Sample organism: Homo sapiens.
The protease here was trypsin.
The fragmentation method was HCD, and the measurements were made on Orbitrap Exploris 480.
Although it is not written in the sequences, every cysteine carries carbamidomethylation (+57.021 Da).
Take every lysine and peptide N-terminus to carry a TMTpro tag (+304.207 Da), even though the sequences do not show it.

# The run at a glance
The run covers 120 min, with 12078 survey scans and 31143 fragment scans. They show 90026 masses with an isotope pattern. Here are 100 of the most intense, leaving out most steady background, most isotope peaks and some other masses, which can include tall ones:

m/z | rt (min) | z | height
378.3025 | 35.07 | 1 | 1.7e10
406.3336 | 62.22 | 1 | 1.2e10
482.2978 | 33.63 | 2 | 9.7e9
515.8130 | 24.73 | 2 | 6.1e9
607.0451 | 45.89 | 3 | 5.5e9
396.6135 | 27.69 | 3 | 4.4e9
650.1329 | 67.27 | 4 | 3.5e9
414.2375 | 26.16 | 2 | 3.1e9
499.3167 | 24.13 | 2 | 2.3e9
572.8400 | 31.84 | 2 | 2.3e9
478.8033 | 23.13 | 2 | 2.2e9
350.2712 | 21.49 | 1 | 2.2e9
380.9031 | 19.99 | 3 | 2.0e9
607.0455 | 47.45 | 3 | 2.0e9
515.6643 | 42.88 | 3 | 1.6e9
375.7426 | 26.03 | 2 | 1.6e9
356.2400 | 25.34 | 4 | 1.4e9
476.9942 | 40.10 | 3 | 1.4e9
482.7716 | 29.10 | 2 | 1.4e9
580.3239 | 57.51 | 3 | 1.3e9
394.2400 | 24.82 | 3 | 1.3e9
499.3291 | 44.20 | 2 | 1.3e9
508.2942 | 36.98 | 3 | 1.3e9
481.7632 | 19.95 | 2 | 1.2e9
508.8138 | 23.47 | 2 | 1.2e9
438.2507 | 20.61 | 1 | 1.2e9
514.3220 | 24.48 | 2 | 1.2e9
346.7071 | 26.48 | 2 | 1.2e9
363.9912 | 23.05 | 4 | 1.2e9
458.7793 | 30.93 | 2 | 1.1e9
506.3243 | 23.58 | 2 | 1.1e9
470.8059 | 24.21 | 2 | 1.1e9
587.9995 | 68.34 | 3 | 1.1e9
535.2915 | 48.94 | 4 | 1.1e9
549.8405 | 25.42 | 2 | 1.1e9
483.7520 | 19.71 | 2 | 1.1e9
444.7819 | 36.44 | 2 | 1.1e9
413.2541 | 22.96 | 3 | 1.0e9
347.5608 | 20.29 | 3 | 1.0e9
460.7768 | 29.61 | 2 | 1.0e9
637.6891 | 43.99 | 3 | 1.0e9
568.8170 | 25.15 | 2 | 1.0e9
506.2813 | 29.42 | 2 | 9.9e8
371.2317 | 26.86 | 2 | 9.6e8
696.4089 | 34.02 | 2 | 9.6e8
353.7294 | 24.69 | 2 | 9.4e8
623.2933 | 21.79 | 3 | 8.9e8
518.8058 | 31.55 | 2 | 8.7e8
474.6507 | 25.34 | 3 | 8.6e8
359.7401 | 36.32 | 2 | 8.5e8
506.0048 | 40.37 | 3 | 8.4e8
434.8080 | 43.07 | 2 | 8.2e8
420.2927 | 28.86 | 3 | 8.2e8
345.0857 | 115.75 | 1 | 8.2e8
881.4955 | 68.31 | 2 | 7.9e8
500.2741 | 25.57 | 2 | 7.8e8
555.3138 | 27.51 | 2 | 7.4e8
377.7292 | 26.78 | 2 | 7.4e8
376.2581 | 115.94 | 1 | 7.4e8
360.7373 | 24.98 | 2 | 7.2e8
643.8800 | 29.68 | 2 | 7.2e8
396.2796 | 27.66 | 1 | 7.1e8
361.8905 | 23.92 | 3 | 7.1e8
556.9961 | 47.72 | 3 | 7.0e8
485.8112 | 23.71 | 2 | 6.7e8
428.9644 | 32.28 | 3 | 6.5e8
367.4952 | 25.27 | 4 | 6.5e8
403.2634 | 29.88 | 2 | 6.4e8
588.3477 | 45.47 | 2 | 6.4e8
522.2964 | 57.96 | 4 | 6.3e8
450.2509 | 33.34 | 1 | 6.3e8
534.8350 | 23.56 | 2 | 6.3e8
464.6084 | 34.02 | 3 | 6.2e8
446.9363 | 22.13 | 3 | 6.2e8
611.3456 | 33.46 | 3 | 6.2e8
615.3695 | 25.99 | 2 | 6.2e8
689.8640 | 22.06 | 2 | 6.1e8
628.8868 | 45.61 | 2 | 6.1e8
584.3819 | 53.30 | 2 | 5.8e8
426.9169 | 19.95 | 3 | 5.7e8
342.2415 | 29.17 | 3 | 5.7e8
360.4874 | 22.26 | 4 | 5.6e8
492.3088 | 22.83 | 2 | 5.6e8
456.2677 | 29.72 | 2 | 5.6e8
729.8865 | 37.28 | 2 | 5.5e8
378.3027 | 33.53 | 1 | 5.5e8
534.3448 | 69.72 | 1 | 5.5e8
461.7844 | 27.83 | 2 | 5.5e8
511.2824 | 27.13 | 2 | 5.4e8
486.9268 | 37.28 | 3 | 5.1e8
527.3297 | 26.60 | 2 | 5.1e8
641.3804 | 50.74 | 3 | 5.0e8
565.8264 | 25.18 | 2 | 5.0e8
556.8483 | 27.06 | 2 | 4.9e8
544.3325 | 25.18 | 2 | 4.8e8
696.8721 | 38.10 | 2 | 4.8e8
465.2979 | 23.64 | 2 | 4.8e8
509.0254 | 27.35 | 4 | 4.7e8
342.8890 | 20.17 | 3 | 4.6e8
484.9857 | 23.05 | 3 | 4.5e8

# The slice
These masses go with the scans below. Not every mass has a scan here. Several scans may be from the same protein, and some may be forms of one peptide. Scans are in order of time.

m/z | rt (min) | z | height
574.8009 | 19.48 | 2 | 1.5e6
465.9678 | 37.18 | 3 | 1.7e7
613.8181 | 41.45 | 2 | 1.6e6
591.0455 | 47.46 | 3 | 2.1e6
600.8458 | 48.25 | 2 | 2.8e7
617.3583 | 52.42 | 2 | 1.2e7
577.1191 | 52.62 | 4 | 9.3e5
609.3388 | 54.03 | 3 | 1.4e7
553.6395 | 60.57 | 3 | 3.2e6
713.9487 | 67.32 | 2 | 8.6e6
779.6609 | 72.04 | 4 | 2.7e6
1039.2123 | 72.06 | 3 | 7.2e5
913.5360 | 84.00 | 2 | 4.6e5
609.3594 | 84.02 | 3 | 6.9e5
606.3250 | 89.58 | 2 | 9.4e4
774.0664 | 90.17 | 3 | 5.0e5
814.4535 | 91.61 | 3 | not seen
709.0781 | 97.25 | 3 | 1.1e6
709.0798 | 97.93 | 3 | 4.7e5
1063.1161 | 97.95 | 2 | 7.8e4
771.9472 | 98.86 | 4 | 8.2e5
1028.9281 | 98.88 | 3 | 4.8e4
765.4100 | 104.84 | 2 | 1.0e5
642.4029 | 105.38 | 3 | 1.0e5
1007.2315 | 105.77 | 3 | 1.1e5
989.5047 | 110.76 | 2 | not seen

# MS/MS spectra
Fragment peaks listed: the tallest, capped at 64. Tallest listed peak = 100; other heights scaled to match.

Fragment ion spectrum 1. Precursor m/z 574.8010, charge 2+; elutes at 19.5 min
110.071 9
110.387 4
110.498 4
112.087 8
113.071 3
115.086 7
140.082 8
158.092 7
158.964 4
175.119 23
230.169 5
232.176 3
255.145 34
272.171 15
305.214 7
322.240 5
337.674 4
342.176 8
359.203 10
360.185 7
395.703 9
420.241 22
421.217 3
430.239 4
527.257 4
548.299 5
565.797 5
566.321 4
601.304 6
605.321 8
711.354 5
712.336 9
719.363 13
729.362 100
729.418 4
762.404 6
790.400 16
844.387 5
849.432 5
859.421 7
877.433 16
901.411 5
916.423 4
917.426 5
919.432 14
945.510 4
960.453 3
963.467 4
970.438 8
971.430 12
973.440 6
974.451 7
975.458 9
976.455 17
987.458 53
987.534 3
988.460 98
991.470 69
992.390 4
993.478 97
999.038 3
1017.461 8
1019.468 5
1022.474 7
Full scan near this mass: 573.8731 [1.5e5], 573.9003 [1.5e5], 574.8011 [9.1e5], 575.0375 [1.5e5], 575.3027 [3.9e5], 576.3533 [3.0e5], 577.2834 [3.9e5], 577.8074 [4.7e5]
Sequence: DQGNASPR 99%
Source protein: Protein transport protein Sec24C (SEC24C, P53992) (or a close relative)
Explained peaks:
112.09	imm. R-NH3
158.09	y1-NH3
175.12	y1
255.15	y2-NH3
272.17	y2
305.21	intact tag
342.18	y3-NH3
359.20	y3
420.24	b1
430.24	y4
527.26	y5-NH3
548.30	b2
565.80	precursor-H2O^2
601.30	y6
605.32	b3
711.35	y7-H2O
712.34	y7-NH3
719.36	b4
729.36	y7
762.40	a5
790.40	b5
849.43	a6
859.42	b6-H2O
877.43	b6

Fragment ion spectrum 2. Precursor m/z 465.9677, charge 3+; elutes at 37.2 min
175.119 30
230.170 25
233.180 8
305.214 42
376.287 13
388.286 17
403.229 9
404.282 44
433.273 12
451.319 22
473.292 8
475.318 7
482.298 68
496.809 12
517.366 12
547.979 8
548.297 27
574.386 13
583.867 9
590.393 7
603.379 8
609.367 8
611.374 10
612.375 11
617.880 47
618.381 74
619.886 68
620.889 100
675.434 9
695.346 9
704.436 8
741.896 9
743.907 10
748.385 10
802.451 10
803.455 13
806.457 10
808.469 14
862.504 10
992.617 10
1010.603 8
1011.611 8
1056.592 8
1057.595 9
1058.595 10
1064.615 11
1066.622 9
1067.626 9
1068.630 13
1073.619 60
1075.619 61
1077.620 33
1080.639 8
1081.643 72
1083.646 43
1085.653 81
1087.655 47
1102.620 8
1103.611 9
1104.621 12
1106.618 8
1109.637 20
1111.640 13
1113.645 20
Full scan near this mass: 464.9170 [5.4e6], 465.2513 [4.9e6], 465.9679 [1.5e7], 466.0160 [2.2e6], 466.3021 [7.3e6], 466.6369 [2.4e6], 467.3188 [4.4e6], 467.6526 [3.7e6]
Sequence: VIGTNRK 90%
Source protein: Transforming growth factor-beta-induced protein ig-h3 (TGFBI, Q15582)
Explained peaks:
305.21	intact tag
376.29	a1
404.28	b1
451.32	y1
473.29	b6^2
496.81	y6^2
517.37	b2
574.39	b3
590.39	y2-NH3
675.43	b4
704.44	y3-NH3
862.50	y5-NH3
992.62	y6

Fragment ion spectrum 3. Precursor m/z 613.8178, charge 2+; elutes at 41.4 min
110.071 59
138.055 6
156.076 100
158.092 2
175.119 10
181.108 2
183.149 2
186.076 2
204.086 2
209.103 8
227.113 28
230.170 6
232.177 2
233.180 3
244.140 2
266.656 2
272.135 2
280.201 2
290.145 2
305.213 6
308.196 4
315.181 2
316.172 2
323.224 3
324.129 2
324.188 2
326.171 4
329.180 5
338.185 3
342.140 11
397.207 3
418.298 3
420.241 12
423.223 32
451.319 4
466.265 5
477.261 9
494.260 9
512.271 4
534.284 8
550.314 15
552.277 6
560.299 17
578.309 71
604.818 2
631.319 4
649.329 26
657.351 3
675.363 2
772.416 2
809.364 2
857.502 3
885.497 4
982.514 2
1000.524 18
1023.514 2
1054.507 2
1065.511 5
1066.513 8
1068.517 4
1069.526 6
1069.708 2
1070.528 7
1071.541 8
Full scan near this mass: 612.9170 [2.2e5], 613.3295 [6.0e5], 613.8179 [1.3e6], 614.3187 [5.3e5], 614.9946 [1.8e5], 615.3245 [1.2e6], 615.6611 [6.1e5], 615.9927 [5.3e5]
Sequence: DGTPPIDAH 99%
Source protein: Transforming growth factor-beta-induced protein ig-h3 (TGFBI, Q15582)
Explained peaks:
110.07	imm. H
156.08	y1
209.10	y2-H2O
227.11	y2
305.21	intact tag
308.20	int PPI
324.13	y3-H2O
326.17	int PID
342.14	y3
397.21	int PIDA
420.24	b1
423.22	int PPID
477.26	b2
494.26	int PPIDA
550.31	a3
552.28	y5
560.30	b3-H2O
578.31	b3
604.82	precursor-H2O^2
631.32	y6-H2O
649.33	y6
657.35	b4-H2O
675.36	b4
772.42	b5
857.50	a6
885.50	b6
982.51	b7-H2O
1000.52	b7

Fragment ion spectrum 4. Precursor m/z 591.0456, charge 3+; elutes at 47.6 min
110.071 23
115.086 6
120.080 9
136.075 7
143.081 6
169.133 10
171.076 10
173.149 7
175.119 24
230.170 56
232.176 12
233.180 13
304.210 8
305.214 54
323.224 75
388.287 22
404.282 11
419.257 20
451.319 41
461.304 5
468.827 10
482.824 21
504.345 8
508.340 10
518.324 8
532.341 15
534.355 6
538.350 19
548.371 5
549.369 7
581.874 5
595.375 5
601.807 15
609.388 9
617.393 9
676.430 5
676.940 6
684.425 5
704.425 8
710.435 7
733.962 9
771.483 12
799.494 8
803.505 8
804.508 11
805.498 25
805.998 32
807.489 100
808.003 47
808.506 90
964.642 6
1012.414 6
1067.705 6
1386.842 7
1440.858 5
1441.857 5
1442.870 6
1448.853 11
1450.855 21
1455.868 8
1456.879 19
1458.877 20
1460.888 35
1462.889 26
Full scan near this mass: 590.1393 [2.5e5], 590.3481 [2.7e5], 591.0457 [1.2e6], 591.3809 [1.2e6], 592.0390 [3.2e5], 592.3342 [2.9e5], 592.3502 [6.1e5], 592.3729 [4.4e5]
Sequence: NLKPTASK 99%
Source protein: PDZ and LIM domain protein 4 (PDLIM4, P50479)
Explained peaks:
305.21	intact tag
419.26	b1
451.32	y1
482.82	b3^2
504.35	a2
532.34	b2
538.35	y2
581.87	b5^2
609.39	y3
617.39	b6^2
676.94	y7^2
710.44	y4
807.49	y5
964.64	b3

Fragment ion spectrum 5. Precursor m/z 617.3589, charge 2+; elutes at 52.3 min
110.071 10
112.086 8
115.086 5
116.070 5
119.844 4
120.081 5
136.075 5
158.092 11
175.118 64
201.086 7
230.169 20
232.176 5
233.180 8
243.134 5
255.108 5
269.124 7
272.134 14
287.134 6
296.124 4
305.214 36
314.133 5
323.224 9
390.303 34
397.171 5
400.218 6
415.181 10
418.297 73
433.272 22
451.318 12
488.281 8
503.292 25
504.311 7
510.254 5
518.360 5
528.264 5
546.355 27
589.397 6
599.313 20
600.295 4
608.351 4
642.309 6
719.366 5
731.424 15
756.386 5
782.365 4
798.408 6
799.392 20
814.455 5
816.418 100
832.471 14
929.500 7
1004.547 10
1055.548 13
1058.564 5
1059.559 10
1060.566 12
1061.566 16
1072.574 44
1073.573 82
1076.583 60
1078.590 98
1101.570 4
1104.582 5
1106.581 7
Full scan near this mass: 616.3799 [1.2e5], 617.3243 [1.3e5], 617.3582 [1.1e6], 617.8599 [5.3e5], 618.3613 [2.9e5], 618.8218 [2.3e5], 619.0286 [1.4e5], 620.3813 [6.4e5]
Sequence: IPSETLNR 99%
Source protein: Transforming growth factor-beta-induced protein ig-h3 (TGFBI, Q15582)
Explained peaks:
112.09	imm. R-NH3
158.09	y1-NH3
175.12	y1
272.13	y2-NH3
296.12	int PSE-H2O
305.21	intact tag
314.13	int PSE
390.30	a1
415.18	int PSET
418.30	b1
503.29	y4
528.26	int PSETL
608.35	precursor-H2O^2
642.31	int PSETLN
719.37	y6
731.42	b4
798.41	y7-H2O
799.39	y7-NH3
814.46	b5-H2O
816.42	y7
832.47	b5

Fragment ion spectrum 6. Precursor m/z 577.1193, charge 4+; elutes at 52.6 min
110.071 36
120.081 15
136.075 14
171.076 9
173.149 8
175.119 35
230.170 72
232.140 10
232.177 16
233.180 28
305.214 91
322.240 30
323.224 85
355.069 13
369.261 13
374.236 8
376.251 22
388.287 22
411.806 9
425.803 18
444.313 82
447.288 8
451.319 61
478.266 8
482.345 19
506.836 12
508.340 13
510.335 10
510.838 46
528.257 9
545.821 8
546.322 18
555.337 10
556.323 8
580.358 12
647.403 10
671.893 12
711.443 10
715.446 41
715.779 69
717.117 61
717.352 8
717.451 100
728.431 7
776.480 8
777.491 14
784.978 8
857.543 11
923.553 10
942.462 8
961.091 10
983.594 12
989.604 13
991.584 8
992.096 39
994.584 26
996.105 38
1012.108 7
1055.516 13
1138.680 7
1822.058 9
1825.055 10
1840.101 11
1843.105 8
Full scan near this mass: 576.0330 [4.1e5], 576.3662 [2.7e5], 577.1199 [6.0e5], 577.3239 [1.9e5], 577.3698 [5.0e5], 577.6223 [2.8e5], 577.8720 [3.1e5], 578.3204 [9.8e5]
Sequence: KLINTDKEK 90%
Source protein: Protein transport protein Sec24C (SEC24C, P53992)
Explained peaks:
305.21	intact tag
369.26	b1^2
425.80	b2^2
451.32	y1
482.35	b3^2
506.84	y3^2
555.34	y4-H2O^2
580.36	y2
647.40	b6^2
671.89	y6^2
728.43	y7^2
784.98	y8^2

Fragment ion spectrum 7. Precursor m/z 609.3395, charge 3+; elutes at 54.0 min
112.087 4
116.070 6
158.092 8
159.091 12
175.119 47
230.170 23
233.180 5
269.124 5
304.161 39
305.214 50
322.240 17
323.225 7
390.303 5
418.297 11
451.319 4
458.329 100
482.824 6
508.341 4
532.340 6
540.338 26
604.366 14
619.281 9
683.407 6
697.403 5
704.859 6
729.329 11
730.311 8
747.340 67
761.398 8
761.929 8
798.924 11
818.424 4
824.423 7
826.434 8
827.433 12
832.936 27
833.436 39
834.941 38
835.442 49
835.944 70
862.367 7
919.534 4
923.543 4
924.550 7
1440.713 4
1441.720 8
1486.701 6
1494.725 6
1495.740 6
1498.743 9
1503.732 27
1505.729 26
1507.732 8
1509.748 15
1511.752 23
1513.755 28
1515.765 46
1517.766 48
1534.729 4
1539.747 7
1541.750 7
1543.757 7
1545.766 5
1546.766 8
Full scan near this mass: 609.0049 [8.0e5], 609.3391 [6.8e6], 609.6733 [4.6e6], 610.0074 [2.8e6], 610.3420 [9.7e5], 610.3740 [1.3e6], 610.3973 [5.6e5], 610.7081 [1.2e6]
Sequence: LNKDQWEER 99%
Source protein: Moesin (MSN, P26038)
Explained peaks:
112.09	imm. R-NH3
158.09	y1-NH3
159.09	imm. W
175.12	y1
304.16	y2
305.21	intact tag
390.30	a1
418.30	b1
482.82	b3^2
532.34	b2
540.34	b4^2
604.37	b5^2
619.28	y4
697.40	b6^2
704.86	y8^2
729.33	y5-H2O
730.31	y5-NH3
747.34	y5
761.93	b7^2
862.37	y6

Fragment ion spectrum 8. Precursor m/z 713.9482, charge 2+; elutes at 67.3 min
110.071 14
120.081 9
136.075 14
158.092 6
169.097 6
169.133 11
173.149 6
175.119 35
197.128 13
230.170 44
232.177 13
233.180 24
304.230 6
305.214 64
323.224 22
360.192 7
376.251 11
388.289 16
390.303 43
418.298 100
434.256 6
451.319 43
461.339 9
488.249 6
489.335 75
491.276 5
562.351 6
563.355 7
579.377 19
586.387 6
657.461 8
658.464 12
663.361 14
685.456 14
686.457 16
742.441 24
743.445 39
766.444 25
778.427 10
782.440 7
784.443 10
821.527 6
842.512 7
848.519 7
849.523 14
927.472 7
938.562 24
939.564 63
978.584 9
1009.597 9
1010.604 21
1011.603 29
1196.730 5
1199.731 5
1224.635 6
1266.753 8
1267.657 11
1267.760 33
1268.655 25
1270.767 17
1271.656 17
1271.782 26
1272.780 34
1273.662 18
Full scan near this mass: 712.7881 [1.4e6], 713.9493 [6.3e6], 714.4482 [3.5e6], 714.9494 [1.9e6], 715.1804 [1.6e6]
Sequence: LAPVYQK 99%
Source protein: Transforming growth factor-beta-induced protein ig-h3 (TGFBI, Q15582)
Explained peaks:
136.08	imm. Y
305.21	intact tag
360.19	int PVY
390.30	a1
418.30	b1
451.32	y1
461.34	a2
488.25	int PVYQ
489.34	b2
562.35	y2-NH3
579.38	y2
586.39	b3
657.46	a4
685.46	b4
742.44	y3
848.52	b5
938.56	y5
1009.60	y6

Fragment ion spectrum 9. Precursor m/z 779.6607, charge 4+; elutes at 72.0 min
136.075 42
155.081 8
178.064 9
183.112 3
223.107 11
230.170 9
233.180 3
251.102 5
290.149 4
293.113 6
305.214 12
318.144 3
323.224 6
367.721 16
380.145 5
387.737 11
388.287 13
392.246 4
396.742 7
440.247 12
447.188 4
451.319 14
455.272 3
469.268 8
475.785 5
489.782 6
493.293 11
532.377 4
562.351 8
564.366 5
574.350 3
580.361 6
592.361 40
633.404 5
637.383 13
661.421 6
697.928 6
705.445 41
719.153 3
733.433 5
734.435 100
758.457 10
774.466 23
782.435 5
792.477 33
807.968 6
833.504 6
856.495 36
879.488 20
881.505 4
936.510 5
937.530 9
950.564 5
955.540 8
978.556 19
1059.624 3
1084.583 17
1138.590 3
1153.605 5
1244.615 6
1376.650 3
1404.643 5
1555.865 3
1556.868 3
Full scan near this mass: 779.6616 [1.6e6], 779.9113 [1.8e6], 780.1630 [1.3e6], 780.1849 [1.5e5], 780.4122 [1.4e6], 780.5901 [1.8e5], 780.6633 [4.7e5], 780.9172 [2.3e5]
Sequence: STVISYECCPGYEKVPGEK 99%
Source protein: Transforming growth factor-beta-induced protein ig-h3 (TGFBI, Q15582)
Explained peaks:
136.08	imm. Y
155.08	int PG
223.11	int SY-CO
251.10	int SY
293.11	int YE
305.21	intact tag
318.14	int PGY
367.72	y4^2
380.15	int SYE
392.25	b1
447.19	int PGYE
451.32	y1
493.29	b2
532.38	int KV
562.35	y2-H2O
564.37	a3
574.35	b3-H2O
580.36	y2
592.36	b3
633.40	y6^2
637.38	y3
661.42	int EKV
697.93	y7^2
705.45	b4
734.44	y4
774.47	b5-H2O
782.44	int GYEK
792.48	b5
807.97	y9^2
833.50	y5
856.50	y10^2
879.49	int PGYEK
936.51	y11^2
937.53	b6-H2O
955.54	b6
978.56	int PGYEKV
1084.58	b7
1244.62	b8
1376.65	a9
1404.64	b9

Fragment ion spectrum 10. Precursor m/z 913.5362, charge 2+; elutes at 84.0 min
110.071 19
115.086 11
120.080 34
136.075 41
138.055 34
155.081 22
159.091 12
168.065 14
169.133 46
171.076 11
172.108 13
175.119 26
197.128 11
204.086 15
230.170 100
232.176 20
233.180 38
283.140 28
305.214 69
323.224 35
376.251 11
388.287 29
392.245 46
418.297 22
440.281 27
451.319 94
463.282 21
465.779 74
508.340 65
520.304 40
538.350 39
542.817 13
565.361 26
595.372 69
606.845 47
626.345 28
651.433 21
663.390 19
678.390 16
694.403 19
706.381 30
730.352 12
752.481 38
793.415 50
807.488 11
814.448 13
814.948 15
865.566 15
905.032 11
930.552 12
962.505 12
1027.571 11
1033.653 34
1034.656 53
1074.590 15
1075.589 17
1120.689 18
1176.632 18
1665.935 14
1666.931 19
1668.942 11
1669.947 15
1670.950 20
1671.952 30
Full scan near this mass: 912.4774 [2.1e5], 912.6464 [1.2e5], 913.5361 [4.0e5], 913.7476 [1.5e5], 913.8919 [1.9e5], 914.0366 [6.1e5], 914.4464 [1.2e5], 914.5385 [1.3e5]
Sequence: SQWSPALTISK 99%
Source protein: Ubiquitin-conjugating enzyme E2 D2 (UBE2D2, P62837) (or a close relative)
Explained peaks:
159.09	imm. W
305.21	intact tag
392.25	b1
451.32	y1
520.30	b2
538.35	y2
651.43	y3
678.39	a3
706.38	b3
752.48	y4
793.42	b4
865.57	y5
1033.65	y7
1074.59	b7
1075.59	b7 iso1
1120.69	y8

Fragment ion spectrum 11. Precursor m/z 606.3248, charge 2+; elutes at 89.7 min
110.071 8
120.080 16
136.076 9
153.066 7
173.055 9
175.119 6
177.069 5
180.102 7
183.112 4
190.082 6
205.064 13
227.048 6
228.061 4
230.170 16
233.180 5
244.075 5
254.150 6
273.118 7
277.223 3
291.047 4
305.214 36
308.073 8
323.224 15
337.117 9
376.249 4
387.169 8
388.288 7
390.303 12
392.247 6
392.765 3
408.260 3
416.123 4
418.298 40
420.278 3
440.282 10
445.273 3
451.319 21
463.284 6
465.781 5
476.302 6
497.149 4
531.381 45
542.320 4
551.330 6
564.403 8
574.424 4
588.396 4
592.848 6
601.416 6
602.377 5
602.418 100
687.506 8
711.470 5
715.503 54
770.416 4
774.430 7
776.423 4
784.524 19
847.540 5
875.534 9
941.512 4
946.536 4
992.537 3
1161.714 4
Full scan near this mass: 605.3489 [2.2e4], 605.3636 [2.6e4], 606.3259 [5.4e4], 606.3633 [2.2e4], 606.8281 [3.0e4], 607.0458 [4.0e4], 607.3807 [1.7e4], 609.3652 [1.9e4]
Sequence: ILALCM[Oxidation]GN 99%
Source protein: Moesin (MSN, P26038) (or a close relative)
Explained peaks:
173.06	y2-NH3
177.07	int M[Oxidation]G-CO
190.08	y2
205.06	int M[Oxidation]G
273.12	y3-CH4SO
305.21	intact tag
308.07	int CM[Oxidation]
337.12	y3
390.30	a1
418.30	b1
497.15	y4
531.38	b2
574.42	a3
602.42	b3
687.51	a4
715.50	b4
847.54	a5
875.53	b5

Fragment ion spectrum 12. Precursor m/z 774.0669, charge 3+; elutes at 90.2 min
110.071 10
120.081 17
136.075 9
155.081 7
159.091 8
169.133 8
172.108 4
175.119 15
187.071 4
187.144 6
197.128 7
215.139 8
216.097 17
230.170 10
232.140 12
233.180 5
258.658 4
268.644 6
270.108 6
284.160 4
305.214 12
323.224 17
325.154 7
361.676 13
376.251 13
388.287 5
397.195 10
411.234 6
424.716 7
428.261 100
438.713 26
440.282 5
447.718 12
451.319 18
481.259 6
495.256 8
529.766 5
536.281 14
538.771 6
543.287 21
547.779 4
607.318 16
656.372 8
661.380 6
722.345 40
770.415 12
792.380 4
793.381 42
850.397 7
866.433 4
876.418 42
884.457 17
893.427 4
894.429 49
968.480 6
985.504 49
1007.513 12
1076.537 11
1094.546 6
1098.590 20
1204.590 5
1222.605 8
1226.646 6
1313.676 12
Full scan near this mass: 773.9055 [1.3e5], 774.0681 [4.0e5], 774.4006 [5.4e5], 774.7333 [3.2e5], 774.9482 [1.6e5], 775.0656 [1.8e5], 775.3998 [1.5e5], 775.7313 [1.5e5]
Sequence: ACADATLSQITNNIDPVGR 99%
Source protein: Guanine nucleotide-binding protein G(I)/G(S)/G(T) subunit beta-1 (GNB1, P62873)
Explained peaks:
169.13	int PV-CO
175.12	y1
187.07	int AD
187.14	int TL-CO
197.13	int PV
215.14	int TL
216.10	int SQ
232.14	y2
305.21	intact tag
376.25	b1
411.23	y4-NH3
428.26	y4
536.28	b2
543.29	y5
607.32	b3
656.37	y6
722.35	b4
770.42	y7
793.38	b5
866.43	a6
876.42	b6-H2O
884.46	y8
894.43	b6
968.48	y9-NH3
985.50	y9
1007.51	b7
1076.54	b8-H2O
1094.55	b8
1098.59	y10
1204.59	b9-H2O
1222.61	b9
1226.65	y11
1313.68	y12

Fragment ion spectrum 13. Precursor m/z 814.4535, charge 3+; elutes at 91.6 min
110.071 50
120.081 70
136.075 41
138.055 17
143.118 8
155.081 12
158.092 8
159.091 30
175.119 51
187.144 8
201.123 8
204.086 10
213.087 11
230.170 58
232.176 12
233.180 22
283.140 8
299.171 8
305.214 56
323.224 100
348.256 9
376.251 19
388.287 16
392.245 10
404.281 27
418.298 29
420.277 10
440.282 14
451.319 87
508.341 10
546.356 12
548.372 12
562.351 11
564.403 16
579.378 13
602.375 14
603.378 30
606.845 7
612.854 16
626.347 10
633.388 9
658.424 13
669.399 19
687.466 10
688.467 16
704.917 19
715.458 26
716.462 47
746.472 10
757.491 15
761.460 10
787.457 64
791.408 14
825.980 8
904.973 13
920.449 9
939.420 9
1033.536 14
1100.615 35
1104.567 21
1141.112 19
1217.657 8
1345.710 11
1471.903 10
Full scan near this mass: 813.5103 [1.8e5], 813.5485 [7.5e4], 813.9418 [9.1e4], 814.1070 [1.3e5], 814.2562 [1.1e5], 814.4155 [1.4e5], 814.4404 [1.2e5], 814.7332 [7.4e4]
Sequence: KTQ[Deamidated]EQLALEMAELTAR 70%; or KTQEQ[Deamidated]LALEMAELTAR 5%; or anything else 25%
Same sequence; the site is what is uncertain.
Source protein: Moesin (MSN, P26038), if the peptide is right
Explained peaks under the best match:
158.09	y1-NH3
175.12	y1
305.21	intact tag
612.85	b5^2
669.40	b6^2
704.92	b7^2
761.46	b8^2
791.41	y7
825.98	b9^2
920.45	y8
1033.54	y9
1104.57	y10
1217.66	y11
1345.71	y12

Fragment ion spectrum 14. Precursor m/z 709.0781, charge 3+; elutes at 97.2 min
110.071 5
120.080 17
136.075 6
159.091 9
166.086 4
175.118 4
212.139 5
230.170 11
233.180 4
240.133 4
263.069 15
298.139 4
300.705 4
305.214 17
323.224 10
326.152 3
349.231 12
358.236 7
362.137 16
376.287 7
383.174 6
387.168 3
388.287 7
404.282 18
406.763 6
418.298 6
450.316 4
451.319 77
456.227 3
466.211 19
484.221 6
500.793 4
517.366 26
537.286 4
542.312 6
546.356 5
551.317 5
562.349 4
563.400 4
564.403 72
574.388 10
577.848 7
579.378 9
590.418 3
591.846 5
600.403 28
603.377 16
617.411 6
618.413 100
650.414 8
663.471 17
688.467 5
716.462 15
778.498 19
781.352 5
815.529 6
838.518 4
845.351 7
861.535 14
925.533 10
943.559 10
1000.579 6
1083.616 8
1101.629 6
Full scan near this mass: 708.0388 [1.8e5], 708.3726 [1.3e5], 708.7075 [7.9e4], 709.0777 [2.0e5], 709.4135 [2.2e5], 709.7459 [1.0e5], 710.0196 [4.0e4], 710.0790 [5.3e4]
Sequence: VLTPPMGTVM[Oxidation]DVLK 99%
Source protein: Transforming growth factor-beta-induced protein ig-h3 (TGFBI, Q15582)
Explained peaks:
263.07	int M[Oxidation]D
305.21	intact tag
326.15	int PPM
362.14	int VM[Oxidation]D
376.29	a1
383.17	int PPMG
387.17	int PMGT
404.28	b1
451.32	y1
484.22	int PPMGT
517.37	b2
564.40	y2
590.42	a3
600.40	b3-H2O
618.41	b3
663.47	y3
778.50	y4
861.54	y5-CH4SO
925.53	y5
943.56	b6
1000.58	b7
1083.62	b8-H2O
1101.63	b8

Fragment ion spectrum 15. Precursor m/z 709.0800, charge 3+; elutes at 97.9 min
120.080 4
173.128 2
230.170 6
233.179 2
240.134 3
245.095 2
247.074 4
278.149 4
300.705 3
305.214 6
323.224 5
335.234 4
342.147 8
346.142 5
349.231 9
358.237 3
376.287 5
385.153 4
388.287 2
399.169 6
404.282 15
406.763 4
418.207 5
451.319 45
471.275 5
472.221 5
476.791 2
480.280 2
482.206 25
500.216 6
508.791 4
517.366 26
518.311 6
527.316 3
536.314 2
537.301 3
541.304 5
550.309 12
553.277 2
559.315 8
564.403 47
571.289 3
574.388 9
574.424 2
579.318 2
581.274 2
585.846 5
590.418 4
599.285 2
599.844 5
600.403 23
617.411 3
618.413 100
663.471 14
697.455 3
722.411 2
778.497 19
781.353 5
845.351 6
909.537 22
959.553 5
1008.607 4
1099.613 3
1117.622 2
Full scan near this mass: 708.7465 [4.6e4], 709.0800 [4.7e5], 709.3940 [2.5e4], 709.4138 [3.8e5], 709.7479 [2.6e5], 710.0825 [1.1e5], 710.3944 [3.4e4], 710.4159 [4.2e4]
Same precursor as scan 14. A modification may sit on another residue here, which would move the fragments between the two sites. Recurring here: that scan's b1, b2, b3, y1, y2, y3 and y4.
Sequence: VLTPPM[Oxidation]GTVMDVLK 99%
Source protein: Transforming growth factor-beta-induced protein ig-h3 (TGFBI, Q15582)
Explained peaks:
245.10	int PM[Oxidation]
247.07	int MD
305.21	intact tag
342.15	int PPM[Oxidation]
346.14	int VMD
376.29	a1
399.17	int PPM[Oxidation]G
404.28	b1
451.32	y1
500.22	int PPM[Oxidation]GT
517.37	b2
564.40	y2
590.42	a3
599.29	int PPM[Oxidation]GTV
600.40	b3-H2O
618.41	b3
663.47	y3
697.46	b4-H2O
778.50	y4
909.54	y5
959.55	b6
1008.61	y6
1099.61	b8-H2O
1117.62	b8

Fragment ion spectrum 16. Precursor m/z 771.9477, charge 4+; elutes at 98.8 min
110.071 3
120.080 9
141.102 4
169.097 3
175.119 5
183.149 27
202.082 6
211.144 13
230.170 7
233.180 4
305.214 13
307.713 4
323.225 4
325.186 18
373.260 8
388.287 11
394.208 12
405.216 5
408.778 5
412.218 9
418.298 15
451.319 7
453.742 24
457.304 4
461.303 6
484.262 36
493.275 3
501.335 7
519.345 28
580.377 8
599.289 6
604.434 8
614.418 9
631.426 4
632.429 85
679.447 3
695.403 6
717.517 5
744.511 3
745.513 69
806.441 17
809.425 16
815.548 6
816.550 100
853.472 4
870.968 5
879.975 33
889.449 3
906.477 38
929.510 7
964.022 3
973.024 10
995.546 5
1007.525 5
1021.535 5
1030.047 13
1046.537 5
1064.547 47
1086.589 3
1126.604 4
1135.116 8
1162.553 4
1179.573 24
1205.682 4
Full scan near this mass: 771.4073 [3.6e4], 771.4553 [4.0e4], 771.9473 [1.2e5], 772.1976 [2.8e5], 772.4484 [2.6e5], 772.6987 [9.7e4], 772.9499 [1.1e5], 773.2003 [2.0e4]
Sequence: LTLLAPLNSVFKDGTPPIDAHTR 99%
Source protein: Transforming growth factor-beta-induced protein ig-h3 (TGFBI, Q15582)
Explained peaks:
110.07	imm. H
120.08	imm. F
141.10	int AP-CO
169.10	int AP
175.12	y1
183.15	int PL-CO
202.08	int NS
211.14	int PL
305.21	intact tag
325.19	int PLN
405.22	y7^2
412.22	int PLNS
418.30	b1
453.74	y8^2
484.26	y4
501.34	b2-H2O
519.35	b2
580.38	int FK
599.29	y5
604.43	a3
614.42	b3-H2O
632.43	b3
679.45	int VFK
695.40	int FKD
717.52	a4
745.51	b4
806.44	y12^2
809.43	y7
816.55	b5
870.97	y13-H2O^2
879.98	y13^2
889.45	y8-NH3
906.48	y8
929.51	y14^2
964.02	y15-H2O^2
973.02	y15^2
1007.53	y9
1021.54	y16-NH3^2
1030.05	y16^2
1046.54	y10-H2O
1064.55	y10
1086.59	y17^2
1126.60	y18-NH3^2
1135.12	y18^2
1162.55	y11-NH3
1179.57	y11

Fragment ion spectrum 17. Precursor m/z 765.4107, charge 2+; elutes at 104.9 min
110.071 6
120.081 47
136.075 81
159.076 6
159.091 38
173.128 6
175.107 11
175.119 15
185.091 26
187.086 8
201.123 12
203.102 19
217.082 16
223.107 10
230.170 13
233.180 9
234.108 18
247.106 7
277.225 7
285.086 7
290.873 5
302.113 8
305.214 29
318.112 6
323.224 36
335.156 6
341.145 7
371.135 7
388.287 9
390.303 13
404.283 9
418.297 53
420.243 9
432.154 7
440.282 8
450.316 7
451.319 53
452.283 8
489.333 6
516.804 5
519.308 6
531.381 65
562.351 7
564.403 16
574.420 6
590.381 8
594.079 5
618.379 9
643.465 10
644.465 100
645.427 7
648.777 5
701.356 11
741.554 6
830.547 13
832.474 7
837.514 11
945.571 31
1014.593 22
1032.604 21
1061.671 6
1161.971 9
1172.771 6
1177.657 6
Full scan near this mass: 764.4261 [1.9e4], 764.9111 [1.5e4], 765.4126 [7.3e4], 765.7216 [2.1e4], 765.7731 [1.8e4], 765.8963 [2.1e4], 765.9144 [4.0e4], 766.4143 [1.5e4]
Sequence: LIIWDSYTTN 99%
Source protein: Guanine nucleotide-binding protein G(I)/G(S)/G(T) subunit beta-1 (GNB1, P62873) (or a close relative)
Explained peaks:
136.08	imm. Y
159.09	imm. W
175.11	int TT-CO
185.09	int TT-H2O
203.10	int TT
217.08	y2-NH3
234.11	y2
302.11	int WD
305.21	intact tag
335.16	y3
390.30	a1
418.30	b1
531.38	b2
644.47	b3
830.55	b4
945.57	b5
1014.59	b6-H2O
1032.60	b6
1177.66	b7-H2O

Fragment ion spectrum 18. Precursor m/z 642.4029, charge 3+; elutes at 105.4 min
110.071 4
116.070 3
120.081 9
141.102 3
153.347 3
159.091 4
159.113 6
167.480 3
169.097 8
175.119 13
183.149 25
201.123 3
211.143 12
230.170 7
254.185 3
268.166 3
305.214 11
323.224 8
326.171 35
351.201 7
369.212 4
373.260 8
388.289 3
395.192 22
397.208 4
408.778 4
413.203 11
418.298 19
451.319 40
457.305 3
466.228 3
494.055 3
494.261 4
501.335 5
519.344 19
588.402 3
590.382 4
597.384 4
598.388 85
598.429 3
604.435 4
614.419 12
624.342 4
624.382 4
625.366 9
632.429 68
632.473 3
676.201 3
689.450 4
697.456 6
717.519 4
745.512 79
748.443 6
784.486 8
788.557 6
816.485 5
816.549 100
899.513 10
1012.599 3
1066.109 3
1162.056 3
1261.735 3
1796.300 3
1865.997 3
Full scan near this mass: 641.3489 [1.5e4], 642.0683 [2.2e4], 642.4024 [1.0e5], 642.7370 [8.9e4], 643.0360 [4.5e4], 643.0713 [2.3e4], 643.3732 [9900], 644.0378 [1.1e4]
Compared with scan 16, this peptide measures about 1159.57 Da lighter. Shared peaks include that scan's b1, b2, b3, b4 and b5.
Sequence: LTLLAPLN[Deamidated]SVFK 90%
Source protein: Transforming growth factor-beta-induced protein ig-h3 (TGFBI, Q15582)
Explained peaks:
120.08	imm. F
141.10	int AP-CO
169.10	int AP
183.15	int PL-CO
211.14	int PL
305.21	intact tag
326.17	int PLN[Deamidated]
397.21	int APLN[Deamidated]
413.20	int PLN[Deamidated]S
418.30	b1
451.32	y1
501.34	b2-H2O
519.34	b2
598.39	y2
604.44	a3
614.42	b3-H2O
632.43	b3
697.46	y3
717.52	a4
745.51	b4
784.49	y4
788.56	a5
816.55	b5
899.51	y5
1012.60	y6

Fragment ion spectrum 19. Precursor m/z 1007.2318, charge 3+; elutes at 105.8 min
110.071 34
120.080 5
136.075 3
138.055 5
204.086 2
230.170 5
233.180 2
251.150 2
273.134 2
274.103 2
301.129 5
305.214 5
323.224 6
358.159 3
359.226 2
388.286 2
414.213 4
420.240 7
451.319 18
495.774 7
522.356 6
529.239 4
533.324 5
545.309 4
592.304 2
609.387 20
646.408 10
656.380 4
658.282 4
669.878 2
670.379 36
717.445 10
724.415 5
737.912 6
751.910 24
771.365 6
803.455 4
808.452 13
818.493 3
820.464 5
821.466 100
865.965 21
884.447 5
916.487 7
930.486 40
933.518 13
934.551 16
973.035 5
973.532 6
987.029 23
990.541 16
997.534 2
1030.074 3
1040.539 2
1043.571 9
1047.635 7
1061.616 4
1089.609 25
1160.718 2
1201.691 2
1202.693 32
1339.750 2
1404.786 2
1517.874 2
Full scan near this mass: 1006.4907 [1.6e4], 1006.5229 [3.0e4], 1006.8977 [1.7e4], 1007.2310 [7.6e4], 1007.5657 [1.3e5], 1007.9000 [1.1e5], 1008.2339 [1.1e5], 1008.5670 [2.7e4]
Sequence: DILATN[Deamidated]GVIHYIDELLIPDSAK 99%
Source protein: Transforming growth factor-beta-induced protein ig-h3 (TGFBI, Q15582)
Explained peaks:
110.07	imm. H
136.08	imm. Y
251.15	int IH
273.13	int HY-CO
274.10	int TN[Deamidated]G
301.13	int HY
305.21	intact tag
358.16	int IDE
414.21	int IHY
420.24	b1
451.32	y1
522.36	y2
529.24	int HYID
533.32	b2
609.39	y3
646.41	b3
670.38	b10^2
717.45	b4
724.42	y4
751.91	b11^2
803.46	y5-H2O
808.45	b12^2
818.49	b5
821.47	y5
865.97	b13^2
916.49	b6-NH3
930.49	b14^2
933.52	b6
934.55	y6
987.03	b15^2
990.54	b7
1043.57	b16^2
1047.64	y7
1061.62	a8
1089.61	b8
1160.72	y8
1202.69	b9
1339.75	b10
1404.79	y10
1517.87	y11

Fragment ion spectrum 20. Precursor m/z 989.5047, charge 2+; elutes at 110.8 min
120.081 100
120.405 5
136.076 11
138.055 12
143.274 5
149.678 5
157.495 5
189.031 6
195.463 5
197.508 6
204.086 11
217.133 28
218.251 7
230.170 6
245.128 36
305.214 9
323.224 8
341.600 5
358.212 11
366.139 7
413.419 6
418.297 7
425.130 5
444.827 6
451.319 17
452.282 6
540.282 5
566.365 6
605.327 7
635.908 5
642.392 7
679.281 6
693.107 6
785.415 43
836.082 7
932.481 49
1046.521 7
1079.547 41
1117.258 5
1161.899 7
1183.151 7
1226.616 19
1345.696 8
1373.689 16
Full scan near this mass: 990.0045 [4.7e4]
Sequence: FAFDFFFFPFLSAA 75%; or anything else 25%
Source protein: Wolframin (WFS1, O76024), if the peptide is right
Explained peaks:
120.08	imm. F
217.13	int FP-CO
245.13	int FP
305.21	intact tag
358.21	int PFL
452.28	b1
605.33	y6
642.39	a3
785.42	b4
932.48	b5
1079.55	b6
1226.62	b7
1345.70	a8
1373.69	b8

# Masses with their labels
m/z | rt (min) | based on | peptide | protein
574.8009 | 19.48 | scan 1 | DQGNASPR | SEC24C (or a close relative)
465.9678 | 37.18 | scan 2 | VIGTNRK | TGFBI
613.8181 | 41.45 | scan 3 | DGTPPIDAH | TGFBI
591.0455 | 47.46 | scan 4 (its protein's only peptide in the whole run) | NLKPTASK | PDLIM4 (rests on one peptide)
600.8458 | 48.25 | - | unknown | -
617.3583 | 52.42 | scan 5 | IPSETLNR | TGFBI
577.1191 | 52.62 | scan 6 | KLINTDKEK | SEC24C
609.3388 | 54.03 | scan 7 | LNKDQWEER | MSN
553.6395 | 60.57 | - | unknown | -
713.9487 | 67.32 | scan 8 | LAPVYQK | TGFBI
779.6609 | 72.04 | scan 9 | STVISYECCPGYEKVPGEK | TGFBI
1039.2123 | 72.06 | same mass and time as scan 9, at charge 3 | STVISYECCPGYEKVPGEK | TGFBI
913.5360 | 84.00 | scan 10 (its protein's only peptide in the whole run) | SQWSPALTISK | UBE2D2 (or a close relative) (rests on one peptide)
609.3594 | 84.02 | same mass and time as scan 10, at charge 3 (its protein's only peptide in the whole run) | SQWSPALTISK | UBE2D2 (or a close relative) (rests on one peptide)
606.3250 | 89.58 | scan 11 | ILALCM[Oxidation]GN | MSN (or a close relative)
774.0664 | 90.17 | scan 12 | ACADATLSQITNNIDPVGR | GNB1
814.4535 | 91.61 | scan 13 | KTQ[Deamidated]EQLALEMAELTAR (uncertain) | MSN, if the peptide is right
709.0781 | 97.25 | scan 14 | VLTPPMGTVM[Oxidation]DVLK | TGFBI
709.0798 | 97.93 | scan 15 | VLTPPM[Oxidation]GTVMDVLK | TGFBI
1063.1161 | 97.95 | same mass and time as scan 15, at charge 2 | VLTPPM[Oxidation]GTVMDVLK | TGFBI
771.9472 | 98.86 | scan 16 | LTLLAPLNSVFKDGTPPIDAHTR | TGFBI
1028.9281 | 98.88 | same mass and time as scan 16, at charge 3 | LTLLAPLNSVFKDGTPPIDAHTR | TGFBI
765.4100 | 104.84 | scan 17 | LIIWDSYTTN | GNB1 (or a close relative)
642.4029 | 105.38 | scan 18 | LTLLAPLN[Deamidated]SVFK | TGFBI
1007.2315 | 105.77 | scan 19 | DILATN[Deamidated]GVIHYIDELLIPDSAK | TGFBI
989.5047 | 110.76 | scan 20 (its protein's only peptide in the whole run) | FAFDFFFFPFLSAA (uncertain) | WFS1, if the peptide is right (rests on one peptide)

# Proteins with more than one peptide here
- Scans 1 and 6: 2 peptides of Protein transport protein Sec24C (SEC24C, P53992). These scans cover residues 365-372 and 662-670 of its 1094 residues. 1 of the peptides could also come from a close relative.
- Scans 2, 3, 5, 8, 9, 14, 15, 16, 18 and 19: 9 peptides of Transforming growth factor-beta-induced protein ig-h3 (TGFBI, Q15582). These scans cover residues 54-60, 77-95, 288-295, 356-377, 410-432, 497-510 and 670-676 of its 683 residues.
- Scans 7 and 11: 2 peptides of Moesin (MSN, P26038). These scans cover residues 163-171 and 280-287 of its 577 residues. 1 of the peptides could also come from a close relative. Scan 13 may belong here too.
- Scans 12 and 17: 2 peptides of Guanine nucleotide-binding protein G(I)/G(S)/G(T) subunit beta-1 (GNB1, P62873). These scans cover residues 24-42 and 79-88 of its 340 residues. 1 of the peptides could also come from a close relative.